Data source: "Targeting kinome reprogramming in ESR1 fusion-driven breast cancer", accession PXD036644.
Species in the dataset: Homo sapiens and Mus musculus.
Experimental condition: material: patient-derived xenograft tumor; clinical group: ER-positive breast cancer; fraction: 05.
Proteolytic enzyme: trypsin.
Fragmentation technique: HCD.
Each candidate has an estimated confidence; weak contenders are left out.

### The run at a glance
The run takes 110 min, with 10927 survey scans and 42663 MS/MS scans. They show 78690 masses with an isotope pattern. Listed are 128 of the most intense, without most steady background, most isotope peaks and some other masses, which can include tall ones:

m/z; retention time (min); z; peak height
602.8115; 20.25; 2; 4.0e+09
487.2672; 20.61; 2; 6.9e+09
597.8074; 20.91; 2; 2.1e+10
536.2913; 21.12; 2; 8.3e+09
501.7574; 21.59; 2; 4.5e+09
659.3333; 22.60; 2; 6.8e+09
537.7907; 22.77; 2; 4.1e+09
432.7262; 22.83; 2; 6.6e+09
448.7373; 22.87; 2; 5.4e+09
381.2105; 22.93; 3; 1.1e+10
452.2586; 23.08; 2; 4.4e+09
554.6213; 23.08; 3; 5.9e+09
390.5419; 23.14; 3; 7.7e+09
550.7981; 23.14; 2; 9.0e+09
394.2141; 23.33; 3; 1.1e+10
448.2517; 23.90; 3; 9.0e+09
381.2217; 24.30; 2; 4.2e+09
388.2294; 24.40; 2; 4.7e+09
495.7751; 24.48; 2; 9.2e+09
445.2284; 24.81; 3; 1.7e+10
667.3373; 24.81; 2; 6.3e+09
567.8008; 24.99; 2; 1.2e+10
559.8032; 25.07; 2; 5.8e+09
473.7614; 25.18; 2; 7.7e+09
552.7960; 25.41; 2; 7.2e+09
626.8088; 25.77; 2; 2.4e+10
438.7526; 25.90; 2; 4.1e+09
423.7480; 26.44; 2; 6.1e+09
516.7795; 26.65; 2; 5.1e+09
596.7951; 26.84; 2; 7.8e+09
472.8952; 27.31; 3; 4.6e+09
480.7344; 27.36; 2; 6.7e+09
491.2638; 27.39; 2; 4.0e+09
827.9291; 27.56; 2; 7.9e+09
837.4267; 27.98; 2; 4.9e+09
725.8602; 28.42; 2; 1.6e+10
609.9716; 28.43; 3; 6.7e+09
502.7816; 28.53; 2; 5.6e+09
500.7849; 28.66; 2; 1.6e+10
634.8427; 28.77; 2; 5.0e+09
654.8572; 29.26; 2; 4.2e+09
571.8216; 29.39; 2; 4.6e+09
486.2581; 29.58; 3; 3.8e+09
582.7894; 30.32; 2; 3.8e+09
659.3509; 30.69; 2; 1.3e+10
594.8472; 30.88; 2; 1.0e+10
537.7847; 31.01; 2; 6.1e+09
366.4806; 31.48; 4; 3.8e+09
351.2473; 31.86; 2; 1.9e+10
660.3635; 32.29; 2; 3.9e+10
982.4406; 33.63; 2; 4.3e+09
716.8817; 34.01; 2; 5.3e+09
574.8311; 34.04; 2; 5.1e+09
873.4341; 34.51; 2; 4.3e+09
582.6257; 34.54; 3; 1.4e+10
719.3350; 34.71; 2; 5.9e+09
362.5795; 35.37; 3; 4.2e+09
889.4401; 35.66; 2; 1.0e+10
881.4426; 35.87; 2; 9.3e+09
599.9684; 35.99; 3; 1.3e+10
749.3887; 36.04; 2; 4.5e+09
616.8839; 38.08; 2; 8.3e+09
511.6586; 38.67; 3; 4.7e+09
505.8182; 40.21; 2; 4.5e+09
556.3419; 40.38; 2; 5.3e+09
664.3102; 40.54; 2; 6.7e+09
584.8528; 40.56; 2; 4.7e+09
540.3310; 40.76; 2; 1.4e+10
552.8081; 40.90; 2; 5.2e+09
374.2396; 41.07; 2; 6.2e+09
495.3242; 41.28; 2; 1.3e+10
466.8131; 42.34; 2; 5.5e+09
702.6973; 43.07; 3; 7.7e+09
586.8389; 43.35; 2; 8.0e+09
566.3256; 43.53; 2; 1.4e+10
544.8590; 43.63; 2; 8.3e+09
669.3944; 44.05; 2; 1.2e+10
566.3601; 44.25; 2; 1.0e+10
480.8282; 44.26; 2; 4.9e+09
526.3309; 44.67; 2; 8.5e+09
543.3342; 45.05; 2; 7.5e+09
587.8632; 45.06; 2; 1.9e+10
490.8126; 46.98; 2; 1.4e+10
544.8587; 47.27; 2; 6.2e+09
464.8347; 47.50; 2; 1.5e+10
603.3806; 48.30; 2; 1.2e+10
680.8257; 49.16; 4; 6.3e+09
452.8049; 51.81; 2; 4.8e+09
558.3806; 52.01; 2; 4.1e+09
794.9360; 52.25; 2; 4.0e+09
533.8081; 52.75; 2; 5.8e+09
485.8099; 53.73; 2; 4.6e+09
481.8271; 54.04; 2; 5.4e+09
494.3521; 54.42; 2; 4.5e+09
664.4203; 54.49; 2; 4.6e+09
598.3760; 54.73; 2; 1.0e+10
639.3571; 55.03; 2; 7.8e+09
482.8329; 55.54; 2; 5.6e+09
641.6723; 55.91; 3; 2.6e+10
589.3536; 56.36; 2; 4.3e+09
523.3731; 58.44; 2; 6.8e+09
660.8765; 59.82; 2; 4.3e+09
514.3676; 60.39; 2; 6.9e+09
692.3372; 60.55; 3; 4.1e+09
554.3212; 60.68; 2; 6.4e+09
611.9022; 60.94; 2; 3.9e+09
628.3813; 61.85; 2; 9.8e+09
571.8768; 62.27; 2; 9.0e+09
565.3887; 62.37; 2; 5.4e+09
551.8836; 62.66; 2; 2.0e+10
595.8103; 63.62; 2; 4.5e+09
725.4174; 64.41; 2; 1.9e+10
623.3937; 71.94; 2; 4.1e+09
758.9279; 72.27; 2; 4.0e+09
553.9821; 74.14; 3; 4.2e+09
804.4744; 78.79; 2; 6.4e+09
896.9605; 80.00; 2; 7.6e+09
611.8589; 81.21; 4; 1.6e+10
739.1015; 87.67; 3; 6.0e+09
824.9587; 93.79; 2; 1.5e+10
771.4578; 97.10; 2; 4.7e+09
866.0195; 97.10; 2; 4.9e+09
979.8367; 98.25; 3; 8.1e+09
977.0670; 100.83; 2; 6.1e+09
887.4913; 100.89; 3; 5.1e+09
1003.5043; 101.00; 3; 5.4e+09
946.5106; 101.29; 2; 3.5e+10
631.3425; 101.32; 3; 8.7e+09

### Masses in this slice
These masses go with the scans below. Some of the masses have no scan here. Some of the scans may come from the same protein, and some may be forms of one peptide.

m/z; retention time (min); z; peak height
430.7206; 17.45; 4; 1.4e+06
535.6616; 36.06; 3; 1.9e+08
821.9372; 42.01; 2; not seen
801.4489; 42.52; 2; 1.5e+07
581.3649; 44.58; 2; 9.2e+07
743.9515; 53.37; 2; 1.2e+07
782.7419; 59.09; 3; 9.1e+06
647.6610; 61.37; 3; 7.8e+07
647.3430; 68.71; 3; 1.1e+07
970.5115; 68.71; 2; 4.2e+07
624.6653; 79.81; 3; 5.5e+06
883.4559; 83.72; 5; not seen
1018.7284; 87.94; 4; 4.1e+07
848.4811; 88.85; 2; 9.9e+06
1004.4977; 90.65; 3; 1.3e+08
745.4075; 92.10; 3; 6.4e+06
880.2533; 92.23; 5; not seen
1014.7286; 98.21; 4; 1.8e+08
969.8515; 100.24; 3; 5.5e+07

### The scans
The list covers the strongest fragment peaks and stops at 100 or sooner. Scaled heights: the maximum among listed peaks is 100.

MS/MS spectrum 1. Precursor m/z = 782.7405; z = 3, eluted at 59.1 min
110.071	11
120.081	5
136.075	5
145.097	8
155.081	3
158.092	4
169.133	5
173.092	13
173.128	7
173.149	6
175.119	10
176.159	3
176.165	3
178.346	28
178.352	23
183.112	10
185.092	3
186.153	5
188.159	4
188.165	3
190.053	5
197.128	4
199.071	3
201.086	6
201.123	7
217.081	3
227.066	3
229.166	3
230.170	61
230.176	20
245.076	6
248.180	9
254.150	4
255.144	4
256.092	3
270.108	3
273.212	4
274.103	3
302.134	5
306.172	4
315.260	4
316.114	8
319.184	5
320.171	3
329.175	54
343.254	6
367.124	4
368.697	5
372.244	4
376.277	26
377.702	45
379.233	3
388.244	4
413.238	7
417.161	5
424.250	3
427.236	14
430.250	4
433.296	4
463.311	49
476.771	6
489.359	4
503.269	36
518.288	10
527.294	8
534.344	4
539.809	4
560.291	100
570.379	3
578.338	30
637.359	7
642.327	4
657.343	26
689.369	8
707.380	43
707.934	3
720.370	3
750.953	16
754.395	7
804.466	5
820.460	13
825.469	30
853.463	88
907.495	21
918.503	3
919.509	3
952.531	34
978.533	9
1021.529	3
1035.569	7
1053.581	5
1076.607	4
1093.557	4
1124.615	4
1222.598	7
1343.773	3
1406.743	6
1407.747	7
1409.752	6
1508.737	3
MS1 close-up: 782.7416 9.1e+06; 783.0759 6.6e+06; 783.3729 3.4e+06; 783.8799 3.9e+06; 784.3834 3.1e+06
Ion assignments: 376.277 [y1] | 463.311 [y2] | 578.338 [y3] | 707.380 [y4] | 820.460 [y5] | 907.495 [y6] | 978.533 [y7] | 1093.557 [y8] | 1222.598 [y9] | 388.244 [b2] | 503.269 [b3] | 560.291 [b4] | 657.343 [b5] | 754.395 [b6] | 853.463 [b7] | 952.531 [b8] | 1053.581 [b9] | 1124.615 [b10] | 689.369 [y4-H2O] | 1035.569 [b9-H2O] | 1508.737 [b14-H2O] | 825.469 [a7] | 145.097 [int. TA-CO] | 155.081 [int. GP] | 169.133 [int. PV-CO] | 173.092 [int. TA] | 173.128 [int. VT-CO] | 183.112 [int. VT-H2O] | 197.128 [int. PV] | 201.086 [int. AE] | 201.123 [int. VT] | 217.081 [int. ED-CO] | 227.066 [int. ED-H2O] | 245.076 [int. ED] | 256.092 [int. DAS-H2O] | 270.108 [int. DGP] | 274.103 [int. DAS] | 302.134 [int. TAE] | 316.114 [int. AED] | 417.161 [int. TAED] | 230.170 [cleaved tag]
Ranking:
#1 [TMT6plex]-SADGPPVVTAEDASLEDSK[TMT6plex] (secure)

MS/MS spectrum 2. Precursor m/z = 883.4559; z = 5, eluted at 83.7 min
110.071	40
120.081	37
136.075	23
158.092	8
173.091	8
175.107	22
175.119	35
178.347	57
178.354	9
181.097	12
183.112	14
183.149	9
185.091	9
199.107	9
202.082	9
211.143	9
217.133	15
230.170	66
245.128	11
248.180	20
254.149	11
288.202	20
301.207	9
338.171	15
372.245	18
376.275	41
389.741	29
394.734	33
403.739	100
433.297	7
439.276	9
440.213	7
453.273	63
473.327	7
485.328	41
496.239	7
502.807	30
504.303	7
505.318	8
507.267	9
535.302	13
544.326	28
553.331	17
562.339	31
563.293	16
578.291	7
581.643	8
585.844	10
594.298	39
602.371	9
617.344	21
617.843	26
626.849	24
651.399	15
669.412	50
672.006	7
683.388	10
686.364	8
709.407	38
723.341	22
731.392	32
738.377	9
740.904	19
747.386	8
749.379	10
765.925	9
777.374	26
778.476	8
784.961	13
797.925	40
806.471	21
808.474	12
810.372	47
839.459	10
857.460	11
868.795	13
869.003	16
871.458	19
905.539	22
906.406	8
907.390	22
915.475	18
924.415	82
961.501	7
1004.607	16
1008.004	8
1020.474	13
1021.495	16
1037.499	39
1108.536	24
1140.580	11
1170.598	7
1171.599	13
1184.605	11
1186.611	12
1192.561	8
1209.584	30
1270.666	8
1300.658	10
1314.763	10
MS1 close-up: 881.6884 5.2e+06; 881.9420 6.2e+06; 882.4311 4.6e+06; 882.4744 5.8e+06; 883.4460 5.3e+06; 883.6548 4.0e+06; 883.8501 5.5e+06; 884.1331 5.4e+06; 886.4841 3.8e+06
Ion assignments: 175.119 [y1] | 507.267 [y4] | 594.298 [y5] | 723.341 [y6] | 810.372 [y7] | 924.415 [y8] | 1037.499 [y9] | 1108.536 [y10] | 1209.584 [y11] | 301.207 [b1] | 372.245 [b2] | 485.328 [b3] | 669.412 [b5] | 806.471 [b6] | 403.739 [b6++] | 905.539 [b7] | 453.273 [b7++] | 1004.607 [b8] | 502.807 [b8++] | 553.331 [b9++] | 626.849 [b10++] | 683.388 [b11++] | 740.904 [b12++] | 797.925 [b13++] | 871.458 [b14++] | 158.092 [y1-NH3] | 906.406 [y8-H2O] | 907.390 [y8-NH3] | 1020.474 [y9-NH3] | 1192.561 [y11-NH3] | 651.399 [b5-H2O] | 394.734 [b6-H2O++] | 544.326 [b9-H2O++] | 617.843 [b10-H2O++] | 961.501 [b16-H2O++] | 778.476 [a6] | 173.091 [int. TA] | 181.097 [int. PT-H2O] | 183.149 [int. LP-CO] | 185.091 [int. PS] | 199.107 [int. PT] | 202.082 [int. NS] | 211.143 [int. LP] | 217.133 [int. FP-CO] | 245.128 [int. FP] | 563.293 [int. PTNLH] | 110.071 [Imm-H] | 120.081 [Imm-F] | 230.170 [cleaved tag]
Ranking:
#1 [TMT6plex]-AALPSHVVTM[Oxidation]LDNFPTNLHPM[Oxidation]SQLSAAVTALNSESNFAR (probable)

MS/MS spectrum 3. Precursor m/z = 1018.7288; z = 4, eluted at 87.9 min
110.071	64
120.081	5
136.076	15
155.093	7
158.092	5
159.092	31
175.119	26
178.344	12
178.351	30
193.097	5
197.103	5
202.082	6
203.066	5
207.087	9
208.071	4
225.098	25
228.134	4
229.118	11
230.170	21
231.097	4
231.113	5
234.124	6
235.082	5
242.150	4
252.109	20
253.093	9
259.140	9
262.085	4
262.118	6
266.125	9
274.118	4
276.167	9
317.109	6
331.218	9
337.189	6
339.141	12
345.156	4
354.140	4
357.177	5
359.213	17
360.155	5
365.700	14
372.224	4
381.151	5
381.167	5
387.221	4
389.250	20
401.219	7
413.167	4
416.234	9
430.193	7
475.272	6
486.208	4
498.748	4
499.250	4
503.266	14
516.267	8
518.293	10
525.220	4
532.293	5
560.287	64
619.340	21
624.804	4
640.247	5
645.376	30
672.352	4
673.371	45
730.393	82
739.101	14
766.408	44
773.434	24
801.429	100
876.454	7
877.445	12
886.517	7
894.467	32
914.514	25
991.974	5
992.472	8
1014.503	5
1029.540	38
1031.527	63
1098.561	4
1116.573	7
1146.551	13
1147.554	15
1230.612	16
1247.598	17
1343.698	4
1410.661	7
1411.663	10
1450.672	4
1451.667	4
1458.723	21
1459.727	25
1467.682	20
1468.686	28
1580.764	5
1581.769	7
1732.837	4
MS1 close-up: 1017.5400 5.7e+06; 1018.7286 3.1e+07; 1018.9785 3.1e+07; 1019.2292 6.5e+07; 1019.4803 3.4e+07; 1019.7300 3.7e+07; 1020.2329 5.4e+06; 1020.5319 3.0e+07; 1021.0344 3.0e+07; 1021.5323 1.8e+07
Ion assignments: 175.119 [y1] | 276.167 [y2] | 389.250 [y3] | 518.293 [y4] | 619.340 [y5] | 766.408 [y6] | 894.467 [y7] | 1031.527 [y8] | 516.267 [y8++] | 1146.551 [y9] | 1247.598 [y10] | 1410.661 [y11] | 1467.682 [y12] | 1580.764 [y13] | 359.213 [b1] | 416.234 [b2] | 503.266 [b3] | 560.287 [b4] | 673.371 [b5] | 730.393 [b6] | 801.429 [b7] | 914.514 [b8] | 1029.540 [b9] | 1116.573 [b10] | 1230.612 [b11] | 1343.698 [b12] | 1458.723 [b13] | 991.974 [b17++] | 158.092 [y1-NH3] | 259.140 [y2-NH3] | 372.224 [y3-NH3] | 876.454 [y7-H2O] | 877.445 [y7-NH3] | 1014.503 [y8-NH3] | 1098.561 [b10-H2O] | 331.218 [a1] | 475.272 [a3] | 532.293 [a4] | 645.376 [a5] | 773.434 [a7] | 886.517 [a8] | 197.103 [int. SH-CO] | 202.082 [int. SN] | 203.066 [int. DS] | 207.087 [int. SH-H2O] | 225.098 [int. SH] | 228.134 [int. NL] | 229.118 [int. ID] | 231.097 [int. TE] | 234.124 [int. NF-CO] | 242.150 [int. IGA] | 252.109 [int. HN] | 253.093 [int. DH] | 262.085 [int. NM[Oxidation]] | 262.118 [int. NF] | 266.125 [int. HQ] | 274.118 [int. WS] | 317.109 [int. DSN] | 339.141 [int. SHN] | 354.140 [int. TDH] | 357.177 [int. GAID] | 381.151 [int. DHQ] | 430.193 [int. IDSN] | 486.208 [int. SHNF] | 525.220 [int. WSHN] | 110.071 [Imm-H] | 120.081 [Imm-F] | 136.076 [Imm-Y] | 159.092 [Imm-W] | 230.170 [cleaved tag] | 992.472 [b17++ isotope] | 1147.554 [y9 isotope] | 1411.663 [y11 isotope] | 1459.727 [b13 isotope] | 1468.686 [y12 isotope] | 1581.769 [y13 isotope]
Ranking:
#1 [TMT6plex]-EGSGIGAIDSNLDWSHNFTNM[Oxidation]LGYTDHQFTELTR (secure)

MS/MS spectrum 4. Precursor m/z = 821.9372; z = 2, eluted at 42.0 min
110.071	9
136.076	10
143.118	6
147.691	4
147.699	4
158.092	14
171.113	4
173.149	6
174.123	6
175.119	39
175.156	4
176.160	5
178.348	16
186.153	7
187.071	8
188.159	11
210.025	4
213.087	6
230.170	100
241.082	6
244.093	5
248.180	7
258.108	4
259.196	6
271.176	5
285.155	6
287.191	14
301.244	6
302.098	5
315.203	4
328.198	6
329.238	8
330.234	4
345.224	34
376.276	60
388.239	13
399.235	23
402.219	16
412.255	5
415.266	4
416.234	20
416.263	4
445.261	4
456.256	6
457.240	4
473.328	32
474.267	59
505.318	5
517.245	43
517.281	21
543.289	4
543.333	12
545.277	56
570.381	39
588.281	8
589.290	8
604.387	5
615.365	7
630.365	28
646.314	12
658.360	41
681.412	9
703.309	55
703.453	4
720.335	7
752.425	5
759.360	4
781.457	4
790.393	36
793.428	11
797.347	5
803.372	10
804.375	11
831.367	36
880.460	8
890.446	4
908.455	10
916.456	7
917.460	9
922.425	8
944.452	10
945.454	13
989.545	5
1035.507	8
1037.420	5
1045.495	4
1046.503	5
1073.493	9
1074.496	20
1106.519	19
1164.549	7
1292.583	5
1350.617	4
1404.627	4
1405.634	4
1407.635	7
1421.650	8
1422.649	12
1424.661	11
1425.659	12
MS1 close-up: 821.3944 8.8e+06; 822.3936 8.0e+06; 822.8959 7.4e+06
Ion assignments: 376.276 [y1] | 473.328 [y2] | 570.381 [y3] | 287.191 [b1] | 402.219 [b2] | 517.245 [b3] | 588.281 [b4] | 703.309 [b5] | 831.367 [b6] | 944.452 [b7] | 1073.493 [b8] | 681.412 [y4-H2O] | 259.196 [a1] | 803.372 [a6] | 916.456 [a7] | 1045.495 [a8] | 302.098 [int. DDA] | 230.170 [cleaved tag] | 1046.503 [a8 isotope]
Ranking:
#1 [TMT6plex]-GDDADQIEPPK[TMT6plex] (secure)

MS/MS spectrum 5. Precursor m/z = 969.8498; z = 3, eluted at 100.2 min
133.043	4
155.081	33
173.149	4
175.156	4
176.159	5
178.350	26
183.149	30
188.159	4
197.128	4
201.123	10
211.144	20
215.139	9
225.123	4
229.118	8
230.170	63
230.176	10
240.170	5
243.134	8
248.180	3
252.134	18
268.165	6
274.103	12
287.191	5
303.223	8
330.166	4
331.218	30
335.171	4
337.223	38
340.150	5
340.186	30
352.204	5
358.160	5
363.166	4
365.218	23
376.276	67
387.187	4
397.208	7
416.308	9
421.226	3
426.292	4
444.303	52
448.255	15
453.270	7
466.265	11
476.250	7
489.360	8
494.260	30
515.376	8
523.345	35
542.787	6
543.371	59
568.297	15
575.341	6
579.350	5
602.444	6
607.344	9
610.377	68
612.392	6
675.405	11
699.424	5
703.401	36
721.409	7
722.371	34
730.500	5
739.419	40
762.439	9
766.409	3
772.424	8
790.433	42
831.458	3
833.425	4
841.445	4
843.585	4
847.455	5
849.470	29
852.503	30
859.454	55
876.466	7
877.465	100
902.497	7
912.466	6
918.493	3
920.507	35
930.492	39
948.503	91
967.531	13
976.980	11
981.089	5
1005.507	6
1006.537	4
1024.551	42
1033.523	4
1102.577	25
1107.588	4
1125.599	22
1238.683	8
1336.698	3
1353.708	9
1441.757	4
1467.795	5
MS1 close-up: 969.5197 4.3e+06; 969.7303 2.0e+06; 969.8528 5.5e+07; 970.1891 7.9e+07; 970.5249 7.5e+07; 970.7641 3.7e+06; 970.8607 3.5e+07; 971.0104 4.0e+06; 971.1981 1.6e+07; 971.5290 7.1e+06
Ion assignments: 376.276 [y1] | 523.345 [y2] | 610.377 [y3] | 739.419 [y4] | 852.503 [y5] | 967.531 [y6] | 1024.551 [y7] | 1125.599 [y8] | 1238.683 [y9] | 1353.708 [y10] | 331.218 [b1] | 444.303 [b2] | 543.371 [b3] | 703.401 [b4] | 790.433 [b5] | 877.465 [b6] | 948.503 [b7] | 1102.577 [b9] | 1441.757 [b12] | 721.409 [y4-H2O] | 1006.537 [y7-H2O] | 1107.588 [y8-H2O] | 426.292 [b2-H2O] | 772.424 [b5-H2O] | 859.454 [b6-H2O] | 930.492 [b7-H2O] | 303.223 [a1] | 416.308 [a2] | 515.376 [a3] | 675.405 [a4] | 762.439 [a5] | 849.470 [a6] | 920.507 [a7] | 155.081 [int. PG] | 183.149 [int. PL-CO] | 197.128 [int. LT-H2O] | 201.123 [int. LD-CO] | 211.144 [int. PL] | 215.139 [int. LT] | 225.123 [int. LE-H2O] | 229.118 [int. LD] | 243.134 [int. LE] | 252.134 [int. PGP] | 268.165 [int. GPL] | 274.103 [int. TGD] | 330.166 [int. DLT] | 340.150 [int. ELD-H2O] | 340.186 [int. PLE] | 358.160 [int. ELD] | 365.218 [int. PGPL] | 387.187 [int. DLTG] | 397.208 [int. GPLE] | 453.270 [int. PLEL] | 494.260 [int. PGPLE] | 568.297 [int. PLELD] | 607.344 [int. PGPLEL] | 133.043 [Imm-C(cam)] | 230.170 [cleaved tag]
Ranking:
#1 [TMT6plex]-TLVC[Carbamidomethyl]SSAPGPLELDLTGDLESFK[TMT6plex] (secure)

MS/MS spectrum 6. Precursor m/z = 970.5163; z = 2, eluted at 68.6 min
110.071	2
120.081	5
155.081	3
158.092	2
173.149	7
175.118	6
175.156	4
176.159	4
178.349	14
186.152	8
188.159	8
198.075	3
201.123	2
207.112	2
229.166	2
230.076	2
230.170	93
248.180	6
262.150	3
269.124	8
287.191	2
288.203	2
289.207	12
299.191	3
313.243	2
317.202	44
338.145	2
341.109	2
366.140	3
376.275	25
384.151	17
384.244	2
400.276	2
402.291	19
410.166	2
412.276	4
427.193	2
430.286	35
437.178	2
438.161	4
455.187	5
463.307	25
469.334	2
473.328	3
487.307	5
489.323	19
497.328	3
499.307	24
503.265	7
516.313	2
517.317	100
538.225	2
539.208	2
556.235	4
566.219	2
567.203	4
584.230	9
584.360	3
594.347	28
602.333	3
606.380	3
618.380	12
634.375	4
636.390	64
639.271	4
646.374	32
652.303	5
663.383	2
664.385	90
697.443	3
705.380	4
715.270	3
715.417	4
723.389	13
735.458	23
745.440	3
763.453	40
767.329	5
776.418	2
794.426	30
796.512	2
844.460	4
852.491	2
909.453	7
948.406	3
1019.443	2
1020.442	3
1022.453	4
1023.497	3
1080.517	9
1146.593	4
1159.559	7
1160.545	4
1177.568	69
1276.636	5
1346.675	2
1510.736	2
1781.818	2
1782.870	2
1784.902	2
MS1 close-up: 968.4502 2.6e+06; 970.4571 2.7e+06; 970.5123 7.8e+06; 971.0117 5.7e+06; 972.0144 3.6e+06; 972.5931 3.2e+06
Ion assignments: 376.275 [y1] | 463.307 [y2] | 594.347 [y3] | 723.389 [y4] | 794.426 [y5] | 909.453 [y6] | 1023.497 [y7] | 1080.517 [y8] | 1177.568 [y9] | 1276.636 [y10] | 1510.736 [y12] | 317.202 [b1] | 430.286 [b2] | 517.317 [b3] | 664.385 [b4] | 763.453 [b5] | 1146.593 [b9] | 1346.675 [b11] | 705.380 [y4-H2O] | 776.418 [y5-H2O] | 1159.559 [y9-H2O] | 1160.545 [y9-NH3] | 412.276 [b2-H2O] | 499.307 [b3-H2O] | 646.374 [b4-H2O] | 745.440 [b5-H2O] | 289.207 [a1] | 402.291 [a2] | 489.323 [a3] | 636.390 [a4] | 735.458 [a5] | 155.081 [int. PG] | 201.123 [int. LS] | 230.076 [int. ND] | 269.124 [int. PGN] | 384.151 [int. PGND] | 455.187 [int. PGNDA] | 584.230 [int. PGNDAE] | 120.081 [Imm-F] | 230.170 [cleaved tag]
Ranking:
#1 [TMT6plex]-SLSFVPGNDAEMSK[TMT6plex] (secure)

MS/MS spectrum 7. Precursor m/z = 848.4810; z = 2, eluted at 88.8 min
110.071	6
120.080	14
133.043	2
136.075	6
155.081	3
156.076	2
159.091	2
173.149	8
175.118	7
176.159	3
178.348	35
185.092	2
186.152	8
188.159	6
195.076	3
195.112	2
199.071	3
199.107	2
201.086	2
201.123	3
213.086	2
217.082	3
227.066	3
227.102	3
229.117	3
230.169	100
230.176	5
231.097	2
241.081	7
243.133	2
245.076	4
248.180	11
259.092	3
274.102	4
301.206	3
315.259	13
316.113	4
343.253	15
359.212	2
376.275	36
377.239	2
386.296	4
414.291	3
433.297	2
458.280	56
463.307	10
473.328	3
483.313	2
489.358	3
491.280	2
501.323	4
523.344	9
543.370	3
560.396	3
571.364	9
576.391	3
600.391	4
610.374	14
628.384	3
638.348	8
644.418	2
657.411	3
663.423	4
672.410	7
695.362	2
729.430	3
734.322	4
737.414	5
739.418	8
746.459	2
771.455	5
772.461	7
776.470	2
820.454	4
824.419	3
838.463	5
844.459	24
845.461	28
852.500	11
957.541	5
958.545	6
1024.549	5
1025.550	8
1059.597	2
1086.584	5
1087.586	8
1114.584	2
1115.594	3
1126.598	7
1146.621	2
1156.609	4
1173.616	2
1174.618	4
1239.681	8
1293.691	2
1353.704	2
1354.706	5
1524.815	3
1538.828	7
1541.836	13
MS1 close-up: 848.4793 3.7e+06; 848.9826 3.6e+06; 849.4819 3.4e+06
Compared with scan 5, the neutral mass is about 1211.58 Da lighter. The peaks in common include scan 5's y1, y2, y3, y4, y5, y7 and y10.
Ion assignments: 376.275 [y1] | 523.344 [y2] | 610.374 [y3] | 739.418 [y4] | 852.500 [y5] | 1024.549 [y7] | 1353.704 [y10] | 343.253 [b1] | 458.280 [b2] | 571.364 [b3] | 672.410 [b4] | 729.430 [b5] | 844.459 [b6] | 957.541 [b7] | 1086.584 [b8] | 1173.616 [b9] | 315.259 [a1] | 543.370 [a3] | 644.418 [a4] | 274.102 [int. TGD] | 120.080 [Imm-F] | 230.169 [cleaved tag]
Ranking:
#1 [TMT6plex]-LDLTGDLESFK[TMT6plex] (secure)

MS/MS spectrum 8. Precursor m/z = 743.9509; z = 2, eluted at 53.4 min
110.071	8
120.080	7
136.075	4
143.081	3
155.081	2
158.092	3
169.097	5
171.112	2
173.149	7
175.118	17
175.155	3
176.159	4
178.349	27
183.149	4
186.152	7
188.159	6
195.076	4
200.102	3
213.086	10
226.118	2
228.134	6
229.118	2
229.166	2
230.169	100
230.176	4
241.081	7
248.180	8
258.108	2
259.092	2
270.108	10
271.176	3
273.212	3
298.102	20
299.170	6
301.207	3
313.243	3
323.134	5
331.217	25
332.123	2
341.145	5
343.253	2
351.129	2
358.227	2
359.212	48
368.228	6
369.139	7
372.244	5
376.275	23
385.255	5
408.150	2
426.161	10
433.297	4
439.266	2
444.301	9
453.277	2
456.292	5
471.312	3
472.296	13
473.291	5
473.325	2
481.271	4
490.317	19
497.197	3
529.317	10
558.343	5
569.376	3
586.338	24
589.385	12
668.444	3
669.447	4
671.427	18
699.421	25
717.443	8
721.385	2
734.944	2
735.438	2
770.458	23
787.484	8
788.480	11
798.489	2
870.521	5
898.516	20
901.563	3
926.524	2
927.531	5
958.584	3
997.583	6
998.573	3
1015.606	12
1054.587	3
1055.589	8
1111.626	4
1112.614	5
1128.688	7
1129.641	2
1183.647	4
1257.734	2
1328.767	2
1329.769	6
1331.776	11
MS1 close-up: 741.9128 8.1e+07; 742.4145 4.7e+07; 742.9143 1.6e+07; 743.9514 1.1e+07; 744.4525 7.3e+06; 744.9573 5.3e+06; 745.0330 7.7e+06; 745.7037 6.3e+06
Ion assignments: 376.275 [y1] | 490.317 [y2] | 589.385 [y3] | 717.443 [y4] | 788.480 [y5] | 901.563 [y6] | 958.584 [y7] | 1015.606 [y8] | 1128.688 [y9] | 359.212 [b1] | 472.296 [b2] | 529.317 [b3] | 586.338 [b4] | 699.421 [b5] | 770.458 [b6] | 898.516 [b7] | 997.583 [b8] | 1111.626 [b9] | 473.291 [y2-NH3] | 998.573 [y8-NH3] | 331.217 [a1] | 444.301 [a2] | 558.343 [a4] | 671.427 [a5] | 870.521 [a7] | 734.944 [prec-H2O++] | 735.438 [prec-NH3++] | 228.134 [int. IGG] | 299.170 [int. AQV] | 230.169 [cleaved tag]
Ranking:
#1 [TMT6plex]-EIGGLAQVNK[TMT6plex] (secure)

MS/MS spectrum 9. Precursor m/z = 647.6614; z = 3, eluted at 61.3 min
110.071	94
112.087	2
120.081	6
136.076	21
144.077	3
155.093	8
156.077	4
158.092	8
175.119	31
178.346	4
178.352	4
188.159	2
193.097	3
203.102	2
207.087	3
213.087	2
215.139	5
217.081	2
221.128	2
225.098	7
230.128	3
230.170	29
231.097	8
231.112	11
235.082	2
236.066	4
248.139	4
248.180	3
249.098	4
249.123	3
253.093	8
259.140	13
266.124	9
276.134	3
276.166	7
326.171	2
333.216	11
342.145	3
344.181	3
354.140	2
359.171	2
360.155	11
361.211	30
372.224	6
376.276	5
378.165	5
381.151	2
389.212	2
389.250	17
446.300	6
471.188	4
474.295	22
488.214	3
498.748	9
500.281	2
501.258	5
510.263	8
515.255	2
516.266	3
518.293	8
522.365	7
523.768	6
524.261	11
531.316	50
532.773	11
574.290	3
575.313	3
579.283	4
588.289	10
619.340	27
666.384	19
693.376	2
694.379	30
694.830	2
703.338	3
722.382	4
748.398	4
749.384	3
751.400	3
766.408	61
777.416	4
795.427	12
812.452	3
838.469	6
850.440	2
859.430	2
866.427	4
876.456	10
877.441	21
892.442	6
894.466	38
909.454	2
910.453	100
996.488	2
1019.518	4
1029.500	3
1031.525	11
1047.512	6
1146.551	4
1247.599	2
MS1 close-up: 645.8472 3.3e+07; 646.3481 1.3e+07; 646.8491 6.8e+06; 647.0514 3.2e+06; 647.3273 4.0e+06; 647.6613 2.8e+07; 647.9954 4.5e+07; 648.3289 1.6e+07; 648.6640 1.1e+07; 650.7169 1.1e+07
Compared with scan 3, the neutral mass is about 2130.92 Da lighter. Recurring here: scan 3's y4, y5, y6, y7, y8, y8++, y9 and y10.
Ion assignments: 175.119 [y1] | 276.166 [y2] | 389.250 [y3] | 518.293 [y4] | 619.340 [y5] | 766.408 [y6] | 894.466 [y7] | 1031.525 [y8] | 516.266 [y8++] | 1146.551 [y9] | 1247.599 [y10] | 361.211 [b1] | 474.295 [b2] | 531.316 [b3] | 694.379 [b4] | 795.427 [b5] | 910.453 [b6] | 1047.512 [b7] | 524.261 [b7++] | 588.289 [b8++] | 158.092 [y1-NH3] | 259.140 [y2-NH3] | 372.224 [y3-NH3] | 500.281 [y4-H2O] | 748.398 [y6-H2O] | 749.384 [y6-NH3] | 876.456 [y7-H2O] | 877.441 [y7-NH3] | 777.416 [b5-H2O] | 892.442 [b6-H2O] | 1029.500 [b7-H2O] | 515.255 [b7-H2O++] | 579.283 [b8-H2O++] | 703.338 [b10-H2O++] | 333.216 [a1] | 446.300 [a2] | 666.384 [a4] | 1019.518 [a7] | 203.102 [int. TE-CO] | 213.087 [int. TE-H2O] | 215.139 [int. LT] | 217.081 [int. TD] | 221.128 [int. FT-CO] | 225.098 [int. DH-CO] | 231.097 [int. TE] | 231.112 [int. FT-H2O] | 248.139 [int. QF-CO] | 249.123 [int. FT] | 253.093 [int. DH] | 266.124 [int. HQ] | 276.134 [int. QF] | 326.171 [int. TEL-H2O] | 344.181 [int. TEL] | 354.140 [int. TDH] | 360.155 [int. FTE-H2O] | 378.165 [int. FTE] | 381.151 [int. DHQ] | 110.071 [Imm-H] | 112.087 [Imm-R-NH3] | 120.081 [Imm-F] | 136.076 [Imm-Y] | 230.170 [cleaved tag]
Ranking:
#1 [TMT6plex]-MLGYTDHQFTELTR (secure)

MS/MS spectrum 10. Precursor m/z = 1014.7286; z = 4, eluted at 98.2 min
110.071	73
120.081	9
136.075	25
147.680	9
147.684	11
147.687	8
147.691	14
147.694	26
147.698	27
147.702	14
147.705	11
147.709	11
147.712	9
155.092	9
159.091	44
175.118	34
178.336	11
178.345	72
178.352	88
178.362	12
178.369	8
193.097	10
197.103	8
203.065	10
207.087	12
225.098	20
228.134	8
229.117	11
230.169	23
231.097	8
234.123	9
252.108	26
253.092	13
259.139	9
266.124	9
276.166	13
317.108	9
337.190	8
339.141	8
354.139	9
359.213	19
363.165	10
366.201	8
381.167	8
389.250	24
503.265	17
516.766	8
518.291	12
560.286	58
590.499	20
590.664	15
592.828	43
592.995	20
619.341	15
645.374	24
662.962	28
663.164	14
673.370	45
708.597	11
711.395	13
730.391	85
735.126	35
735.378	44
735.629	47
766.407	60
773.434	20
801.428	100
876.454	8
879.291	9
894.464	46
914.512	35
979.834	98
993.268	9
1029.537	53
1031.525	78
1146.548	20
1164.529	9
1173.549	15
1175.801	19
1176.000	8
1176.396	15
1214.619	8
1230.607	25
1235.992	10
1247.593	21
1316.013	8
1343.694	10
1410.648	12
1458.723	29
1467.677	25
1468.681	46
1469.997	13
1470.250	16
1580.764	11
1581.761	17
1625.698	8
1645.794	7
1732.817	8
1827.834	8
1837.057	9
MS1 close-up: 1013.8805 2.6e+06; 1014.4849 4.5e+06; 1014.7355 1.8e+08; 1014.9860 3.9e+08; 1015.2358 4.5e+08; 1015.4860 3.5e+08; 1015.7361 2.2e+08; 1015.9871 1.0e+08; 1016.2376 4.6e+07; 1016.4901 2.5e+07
Relative to scan 3, this peptide measures about 16.00 Da lighter. Recurring here: scan 3's y6, y7, y8, y9, y10, y11, y12 and y13.
Ion assignments: 175.118 [y1] | 276.166 [y2] | 389.250 [y3] | 518.291 [y4] | 619.341 [y5] | 766.407 [y6] | 894.464 [y7] | 1031.525 [y8] | 1146.548 [y9] | 1247.593 [y10] | 1410.648 [y11] | 1467.677 [y12] | 1580.764 [y13] | 359.213 [b1] | 503.265 [b3] | 560.286 [b4] | 673.370 [b5] | 730.391 [b6] | 801.428 [b7] | 914.512 [b8] | 1029.537 [b9] | 1230.607 [b11] | 1343.694 [b12] | 1458.723 [b13] | 259.139 [y2-NH3] | 876.454 [y7-H2O] | 1164.529 [b20-NH3++] | 645.374 [a5] | 773.434 [a7] | 197.103 [int. SH-CO] | 203.065 [int. DS] | 207.087 [int. SH-H2O] | 225.098 [int. SH] | 228.134 [int. NL] | 229.117 [int. ID] | 231.097 [int. TE] | 252.108 [int. HN] | 253.092 [int. DH] | 266.124 [int. HQ] | 317.108 [int. DSN] | 339.141 [int. SHN] | 354.139 [int. TDH] | 363.165 [int. NFT] | 110.071 [Imm-H] | 120.081 [Imm-F] | 136.075 [Imm-Y] | 159.091 [Imm-W] | 230.169 [cleaved tag] | 1581.761 [y13 isotope]
Ranking:
#1 [TMT6plex]-EGSGIGAIDSNLDWSHNFTNMLGYTDHQFTELTR (secure)

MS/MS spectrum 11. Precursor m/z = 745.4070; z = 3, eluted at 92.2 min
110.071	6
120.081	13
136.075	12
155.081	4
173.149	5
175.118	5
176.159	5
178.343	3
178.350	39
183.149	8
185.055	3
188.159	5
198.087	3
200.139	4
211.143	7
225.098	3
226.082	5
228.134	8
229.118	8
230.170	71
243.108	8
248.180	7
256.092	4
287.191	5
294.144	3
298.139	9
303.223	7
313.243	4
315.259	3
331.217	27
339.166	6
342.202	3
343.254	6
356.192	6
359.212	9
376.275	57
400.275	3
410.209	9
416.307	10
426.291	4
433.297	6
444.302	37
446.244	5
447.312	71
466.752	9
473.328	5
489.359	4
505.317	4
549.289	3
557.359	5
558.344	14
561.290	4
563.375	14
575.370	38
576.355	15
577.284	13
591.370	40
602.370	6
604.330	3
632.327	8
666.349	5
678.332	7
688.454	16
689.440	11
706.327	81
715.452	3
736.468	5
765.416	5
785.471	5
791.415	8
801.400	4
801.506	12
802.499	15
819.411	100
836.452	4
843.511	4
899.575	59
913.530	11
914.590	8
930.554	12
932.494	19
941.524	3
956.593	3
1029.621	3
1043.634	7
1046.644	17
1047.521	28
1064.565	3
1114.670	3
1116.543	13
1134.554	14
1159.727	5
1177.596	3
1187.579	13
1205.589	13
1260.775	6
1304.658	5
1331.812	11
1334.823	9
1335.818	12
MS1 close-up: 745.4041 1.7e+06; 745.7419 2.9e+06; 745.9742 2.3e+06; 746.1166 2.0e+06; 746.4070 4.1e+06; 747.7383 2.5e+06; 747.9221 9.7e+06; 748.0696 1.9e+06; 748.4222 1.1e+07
Ion assignments: 376.275 [y1] | 447.312 [y2] | 575.370 [y3] | 688.454 [y4] | 802.499 [y5] | 930.554 [y6] | 1029.621 [y7] | 359.212 [b1] | 446.244 [b2] | 577.284 [b3] | 706.327 [b4] | 819.411 [b5] | 932.494 [b6] | 1047.521 [b7] | 1134.554 [b8] | 1205.589 [b9] | 1304.658 [b10] | 557.359 [y3-H2O] | 558.344 [y3-NH3] | 785.471 [y5-NH3] | 913.530 [y6-NH3] | 801.400 [b5-H2O] | 1116.543 [b8-H2O] | 1187.579 [b9-H2O] | 331.217 [a1] | 549.289 [a3] | 678.332 [a4] | 791.415 [a5] | 1177.596 [a9] | 200.139 [int. VQ-CO] | 228.134 [int. VQ] | 229.118 [int. LD] | 243.108 [int. QN] | 342.202 [int. LLD] | 356.192 [int. QNL] | 230.170 [cleaved tag]
Ranking:
#1 [TMT6plex]-ESMELLDSAVQNLQAK[TMT6plex] (secure)

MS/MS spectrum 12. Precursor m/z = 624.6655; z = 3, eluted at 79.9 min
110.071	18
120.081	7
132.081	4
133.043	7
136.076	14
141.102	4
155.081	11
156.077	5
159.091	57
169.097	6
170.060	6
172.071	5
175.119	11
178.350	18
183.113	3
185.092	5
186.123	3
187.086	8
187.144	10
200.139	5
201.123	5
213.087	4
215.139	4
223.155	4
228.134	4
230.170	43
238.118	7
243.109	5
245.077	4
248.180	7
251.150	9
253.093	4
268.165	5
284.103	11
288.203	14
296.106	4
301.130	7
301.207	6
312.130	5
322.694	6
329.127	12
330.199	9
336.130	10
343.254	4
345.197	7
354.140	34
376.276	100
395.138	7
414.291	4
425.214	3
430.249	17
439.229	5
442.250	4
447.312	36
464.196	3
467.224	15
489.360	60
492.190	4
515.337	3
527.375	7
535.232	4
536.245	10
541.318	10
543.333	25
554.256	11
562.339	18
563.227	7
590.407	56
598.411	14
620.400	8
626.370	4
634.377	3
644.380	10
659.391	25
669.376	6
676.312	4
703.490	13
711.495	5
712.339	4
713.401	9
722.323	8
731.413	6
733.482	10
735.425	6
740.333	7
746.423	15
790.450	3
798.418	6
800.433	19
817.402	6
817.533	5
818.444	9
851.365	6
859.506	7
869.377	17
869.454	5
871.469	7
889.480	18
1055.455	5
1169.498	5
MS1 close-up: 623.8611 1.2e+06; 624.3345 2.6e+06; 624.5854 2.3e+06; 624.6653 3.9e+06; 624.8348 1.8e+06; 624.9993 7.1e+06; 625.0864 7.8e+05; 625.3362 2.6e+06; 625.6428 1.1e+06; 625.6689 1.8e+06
Ion assignments: 376.276 [y1] | 489.360 [y2] | 590.407 [y3] | 703.490 [y4] | 817.533 [y5] | 354.140 [b3] | 467.224 [b4] | 554.256 [b5] | 740.333 [b6] | 869.377 [b7] | 1055.455 [b8] | 1169.498 [b9] | 336.130 [b3-H2O] | 536.245 [b5-H2O] | 722.323 [b6-H2O] | 851.365 [b7-H2O] | 439.229 [a4] | 712.339 [a6] | 110.071 [Imm-H] | 159.091 [Imm-W] | 230.170 [cleaved tag]
Ranking:
#1 TDHLSWEWNLTIK[TMT6plex] (secure)

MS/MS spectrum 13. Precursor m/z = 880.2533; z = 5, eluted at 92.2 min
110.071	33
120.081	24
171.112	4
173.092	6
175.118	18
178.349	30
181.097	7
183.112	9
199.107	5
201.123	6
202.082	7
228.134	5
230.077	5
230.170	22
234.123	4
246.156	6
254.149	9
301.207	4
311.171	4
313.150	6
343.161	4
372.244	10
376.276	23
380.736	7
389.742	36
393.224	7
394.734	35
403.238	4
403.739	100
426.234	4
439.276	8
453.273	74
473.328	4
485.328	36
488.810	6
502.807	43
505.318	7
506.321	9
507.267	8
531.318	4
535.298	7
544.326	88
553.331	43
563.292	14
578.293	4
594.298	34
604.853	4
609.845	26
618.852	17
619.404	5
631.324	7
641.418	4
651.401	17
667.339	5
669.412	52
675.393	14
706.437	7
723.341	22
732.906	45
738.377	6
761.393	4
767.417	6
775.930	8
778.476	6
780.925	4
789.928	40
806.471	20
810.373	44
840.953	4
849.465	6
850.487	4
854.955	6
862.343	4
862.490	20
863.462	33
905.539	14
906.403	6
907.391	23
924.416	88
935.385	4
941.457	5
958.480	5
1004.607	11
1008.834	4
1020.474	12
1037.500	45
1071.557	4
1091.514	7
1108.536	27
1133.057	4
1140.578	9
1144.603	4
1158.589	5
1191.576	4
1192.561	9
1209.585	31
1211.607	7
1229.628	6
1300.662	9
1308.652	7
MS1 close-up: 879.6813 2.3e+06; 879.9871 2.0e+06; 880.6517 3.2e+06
Against scan 2, the neutral mass is about 16.01 Da lighter. Recurring here: that scan's y4, y5, y6, y7, y8, y9, y10 and y11. Moved by the same mass, divided by the ion's charge: that scan's b10++ to 618.852, b11++ to 675.393, b12++ to 732.906, b13++ to 789.928, b14++ to 863.462.
Ion assignments: 175.118 [y1] | 246.156 [y2] | 393.224 [y3] | 507.267 [y4] | 594.298 [y5] | 723.341 [y6] | 810.373 [y7] | 924.416 [y8] | 1037.500 [y9] | 1108.536 [y10] | 1209.585 [y11] | 1308.652 [y12] | 301.207 [b1] | 372.244 [b2] | 485.328 [b3] | 669.412 [b5] | 806.471 [b6] | 403.739 [b6++] | 905.539 [b7] | 453.273 [b7++] | 1004.607 [b8] | 502.807 [b8++] | 553.331 [b9++] | 618.852 [b10++] | 675.393 [b11++] | 732.906 [b12++] | 789.928 [b13++] | 863.462 [b14++] | 1144.603 [b19++] | 906.403 [y8-H2O] | 907.391 [y8-NH3] | 1020.474 [y9-NH3] | 1091.514 [y10-NH3] | 1191.576 [y11-H2O] | 1192.561 [y11-NH3] | 651.401 [b5-H2O] | 394.734 [b6-H2O++] | 544.326 [b9-H2O++] | 609.845 [b10-H2O++] | 780.925 [b13-H2O++] | 854.955 [b14-NH3++] | 641.418 [a5] | 778.476 [a6] | 171.112 [int. AV] | 173.092 [int. TA] | 181.097 [int. PT-H2O] | 183.112 [int. VT-H2O] | 199.107 [int. PT] | 201.123 [int. VT] | 202.082 [int. NS] | 228.134 [int. NL] | 230.077 [int. DN] | 313.150 [int. PTN] | 343.161 [int. LDN] | 426.234 [int. PTNL] | 563.292 [int. PTNLH] | 110.071 [Imm-H] | 120.081 [Imm-F] | 230.170 [cleaved tag]
Ranking:
#1 [TMT6plex]-AALPSHVVTMLDNFPTNLHPM[Oxidation]SQLSAAVTALNSESNFAR (probable)

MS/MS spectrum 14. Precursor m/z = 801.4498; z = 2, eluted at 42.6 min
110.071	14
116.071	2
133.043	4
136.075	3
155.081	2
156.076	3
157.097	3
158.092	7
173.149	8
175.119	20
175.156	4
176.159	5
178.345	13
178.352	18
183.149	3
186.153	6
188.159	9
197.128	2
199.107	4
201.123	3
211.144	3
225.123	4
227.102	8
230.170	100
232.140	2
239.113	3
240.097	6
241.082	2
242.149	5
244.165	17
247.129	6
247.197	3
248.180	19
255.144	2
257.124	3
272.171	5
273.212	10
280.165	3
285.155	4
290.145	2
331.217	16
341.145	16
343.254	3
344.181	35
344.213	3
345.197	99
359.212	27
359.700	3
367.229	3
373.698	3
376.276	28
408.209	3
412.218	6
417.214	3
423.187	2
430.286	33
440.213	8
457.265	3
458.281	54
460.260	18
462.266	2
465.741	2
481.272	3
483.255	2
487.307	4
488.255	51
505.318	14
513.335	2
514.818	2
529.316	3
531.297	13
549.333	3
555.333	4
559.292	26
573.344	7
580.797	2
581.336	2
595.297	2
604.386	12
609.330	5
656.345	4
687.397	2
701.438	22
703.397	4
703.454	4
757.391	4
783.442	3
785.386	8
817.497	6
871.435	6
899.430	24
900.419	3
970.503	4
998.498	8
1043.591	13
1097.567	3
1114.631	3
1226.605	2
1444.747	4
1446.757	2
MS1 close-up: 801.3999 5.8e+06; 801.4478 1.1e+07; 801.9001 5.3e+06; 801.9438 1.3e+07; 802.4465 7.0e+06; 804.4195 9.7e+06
Ion assignments: 376.276 [y1] | 505.318 [y2] | 604.386 [y3] | 703.454 [y4] | 817.497 [y5] | 1043.591 [y7] | 1114.631 [y8] | 359.212 [b1] | 488.255 [b2] | 559.292 [b3] | 656.345 [b4] | 785.386 [b5] | 899.430 [b6] | 998.498 [b7] | 1097.567 [b8] | 1226.605 [b9] | 487.307 [y2-H2O] | 331.217 [a1] | 460.260 [a2] | 531.297 [a3] | 757.391 [a5] | 871.435 [a6] | 970.503 [a7] | 341.145 [int. PEN] | 440.213 [int. PENV] | 230.170 [cleaved tag]
Ranking:
#1 [TMT6plex]-EEAPENVVEK[TMT6plex] (probable)

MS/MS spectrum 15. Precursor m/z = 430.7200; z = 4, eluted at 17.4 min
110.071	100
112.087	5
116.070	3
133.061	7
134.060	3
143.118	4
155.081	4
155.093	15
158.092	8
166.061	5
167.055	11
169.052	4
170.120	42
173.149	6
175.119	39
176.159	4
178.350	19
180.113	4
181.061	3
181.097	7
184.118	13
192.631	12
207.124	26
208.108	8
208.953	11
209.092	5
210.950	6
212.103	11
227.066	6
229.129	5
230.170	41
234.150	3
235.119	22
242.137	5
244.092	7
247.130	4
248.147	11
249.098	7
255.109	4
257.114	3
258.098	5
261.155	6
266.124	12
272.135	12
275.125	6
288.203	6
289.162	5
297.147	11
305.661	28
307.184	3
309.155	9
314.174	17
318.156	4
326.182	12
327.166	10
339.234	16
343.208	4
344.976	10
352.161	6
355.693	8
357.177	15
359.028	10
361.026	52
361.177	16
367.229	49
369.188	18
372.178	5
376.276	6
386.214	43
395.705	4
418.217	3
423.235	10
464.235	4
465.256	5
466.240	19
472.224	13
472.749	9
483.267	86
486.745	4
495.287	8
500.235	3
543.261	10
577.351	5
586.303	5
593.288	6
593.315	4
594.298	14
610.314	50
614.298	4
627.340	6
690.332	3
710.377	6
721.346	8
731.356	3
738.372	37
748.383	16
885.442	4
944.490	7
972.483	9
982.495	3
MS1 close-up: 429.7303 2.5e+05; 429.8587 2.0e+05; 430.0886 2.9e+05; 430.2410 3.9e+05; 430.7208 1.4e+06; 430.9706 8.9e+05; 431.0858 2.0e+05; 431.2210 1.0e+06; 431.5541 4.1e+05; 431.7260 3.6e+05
Ion assignments: 175.119 [y1] | 289.162 [y2] | 386.214 [y3] | 483.267 [y4] | 242.137 [y4++] | 748.383 [y6] | 885.442 [y7] | 982.495 [y8] | 367.229 [b1] | 184.118 [b1++] | 495.287 [b2] | 248.147 [b2++] | 610.314 [b3] | 305.661 [b3++] | 738.372 [b4] | 418.217 [b5++] | 972.483 [b6] | 486.745 [b6++] | 158.092 [y1-NH3] | 272.135 [y2-NH3] | 369.188 [y3-NH3] | 465.256 [y4-H2O] | 466.240 [y4-NH3] | 594.298 [y5-NH3] | 731.356 [y6-NH3] | 593.288 [b3-NH3] | 297.147 [b3-NH3++] | 721.346 [b4-NH3] | 361.177 [b4-NH3++] | 339.234 [a1] | 710.377 [a4] | 944.490 [a6] | 207.124 [int. PH-CO] | 212.103 [int. PN] | 235.119 [int. PH] | 244.092 [int. QD] | 247.130 [int. HH-CO] | 266.124 [int. HQ] | 275.125 [int. HH] | 309.155 [int. PPN] | 372.178 [int. PHH] | 500.235 [int. QPHH] | 110.071 [Imm-H] | 112.087 [Imm-R-NH3] | 230.170 [cleaved tag]
Ranking:
#1 [TMT6plex]-HQDQPHHQPPNR (secure)

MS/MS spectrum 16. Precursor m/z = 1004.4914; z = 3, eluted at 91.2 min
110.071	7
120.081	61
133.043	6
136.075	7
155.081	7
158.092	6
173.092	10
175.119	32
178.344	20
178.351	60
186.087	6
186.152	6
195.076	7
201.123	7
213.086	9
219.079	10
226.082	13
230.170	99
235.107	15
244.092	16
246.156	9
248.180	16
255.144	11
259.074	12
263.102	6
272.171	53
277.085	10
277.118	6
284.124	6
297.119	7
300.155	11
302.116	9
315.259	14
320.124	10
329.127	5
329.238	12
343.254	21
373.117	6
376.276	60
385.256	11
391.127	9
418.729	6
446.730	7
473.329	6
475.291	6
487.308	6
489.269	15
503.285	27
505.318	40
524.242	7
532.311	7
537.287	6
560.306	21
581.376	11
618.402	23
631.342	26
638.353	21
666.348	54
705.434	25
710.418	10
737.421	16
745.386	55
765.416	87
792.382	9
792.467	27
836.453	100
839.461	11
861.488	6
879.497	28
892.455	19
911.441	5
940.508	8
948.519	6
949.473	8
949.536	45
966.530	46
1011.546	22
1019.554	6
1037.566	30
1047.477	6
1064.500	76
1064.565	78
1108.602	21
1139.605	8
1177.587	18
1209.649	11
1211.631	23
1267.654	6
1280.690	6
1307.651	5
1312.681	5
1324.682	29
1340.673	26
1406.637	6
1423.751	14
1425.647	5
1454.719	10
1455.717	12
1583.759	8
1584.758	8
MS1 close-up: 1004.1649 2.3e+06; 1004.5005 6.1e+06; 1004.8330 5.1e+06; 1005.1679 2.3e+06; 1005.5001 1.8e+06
Ion assignments: none
Ranking: not identified

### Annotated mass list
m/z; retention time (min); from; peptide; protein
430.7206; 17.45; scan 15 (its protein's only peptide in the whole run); [TMT6plex]-HQDQPHHQPPNR; TRAF3IP2 (rests on one peptide)
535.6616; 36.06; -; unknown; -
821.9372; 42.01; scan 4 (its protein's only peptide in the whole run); [TMT6plex]-GDDADQIEPPK[TMT6plex]; SCYL3 (rests on one peptide)
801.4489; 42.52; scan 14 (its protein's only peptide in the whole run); [TMT6plex]-EEAPENVVEK[TMT6plex]; TNRC18 (rests on one peptide)
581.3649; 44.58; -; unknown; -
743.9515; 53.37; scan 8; [TMT6plex]-EIGGLAQVNK[TMT6plex]; ARID1B
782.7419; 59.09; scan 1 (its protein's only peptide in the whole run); [TMT6plex]-SADGPPVVTAEDASLEDSK[TMT6plex]; ANK3 (or a close relative) (rests on one peptide)
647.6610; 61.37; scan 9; [TMT6plex]-MLGYTDHQFTELTR; CS
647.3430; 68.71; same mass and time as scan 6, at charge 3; [TMT6plex]-SLSFVPGNDAEMSK[TMT6plex]; ARID1B
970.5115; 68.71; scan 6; [TMT6plex]-SLSFVPGNDAEMSK[TMT6plex]; ARID1B
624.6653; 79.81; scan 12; TDHLSWEWNLTIK[TMT6plex]; ARHGDIA
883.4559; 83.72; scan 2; [TMT6plex]-AALPSHVVTM[Oxidation]LDNFPTNLHPM[Oxidation]SQLSAAVTALNSESNFAR; CS
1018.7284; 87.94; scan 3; [TMT6plex]-EGSGIGAIDSNLDWSHNFTNM[Oxidation]LGYTDHQFTELTR; CS
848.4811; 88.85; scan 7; [TMT6plex]-LDLTGDLESFK[TMT6plex]; ARHGDIA
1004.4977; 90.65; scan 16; unknown; -
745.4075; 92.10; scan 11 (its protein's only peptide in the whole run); [TMT6plex]-ESMELLDSAVQNLQAK[TMT6plex]; CYP1B1 (rests on one peptide)
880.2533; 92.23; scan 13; [TMT6plex]-AALPSHVVTMLDNFPTNLHPM[Oxidation]SQLSAAVTALNSESNFAR; CS
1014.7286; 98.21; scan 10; [TMT6plex]-EGSGIGAIDSNLDWSHNFTNMLGYTDHQFTELTR; CS
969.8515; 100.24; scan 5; [TMT6plex]-TLVC[Carbamidomethyl]SSAPGPLELDLTGDLESFK[TMT6plex]; ARHGDIA

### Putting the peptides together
- Scans 2, 3, 9, 10 and 13: 3 peptides of Citrate synthase, mitochondrial (CS, O75390). These scans cover residues 145-183 and 223-256 of its 466 residues.
- Scans 5, 7 and 12: 3 peptides of Rho GDP-dissociation inhibitor 1 (ARHGDIA, P52565). These scans cover residues 76-98 and 187-199 of its 204 residues.
- Scans 6 and 8: 2 peptides of AT-rich interactive domain-containing protein 1B (ARID1B, Q8NFD5). These scans cover residues 1179-1188 and 2024-2037 of its 2319 residues.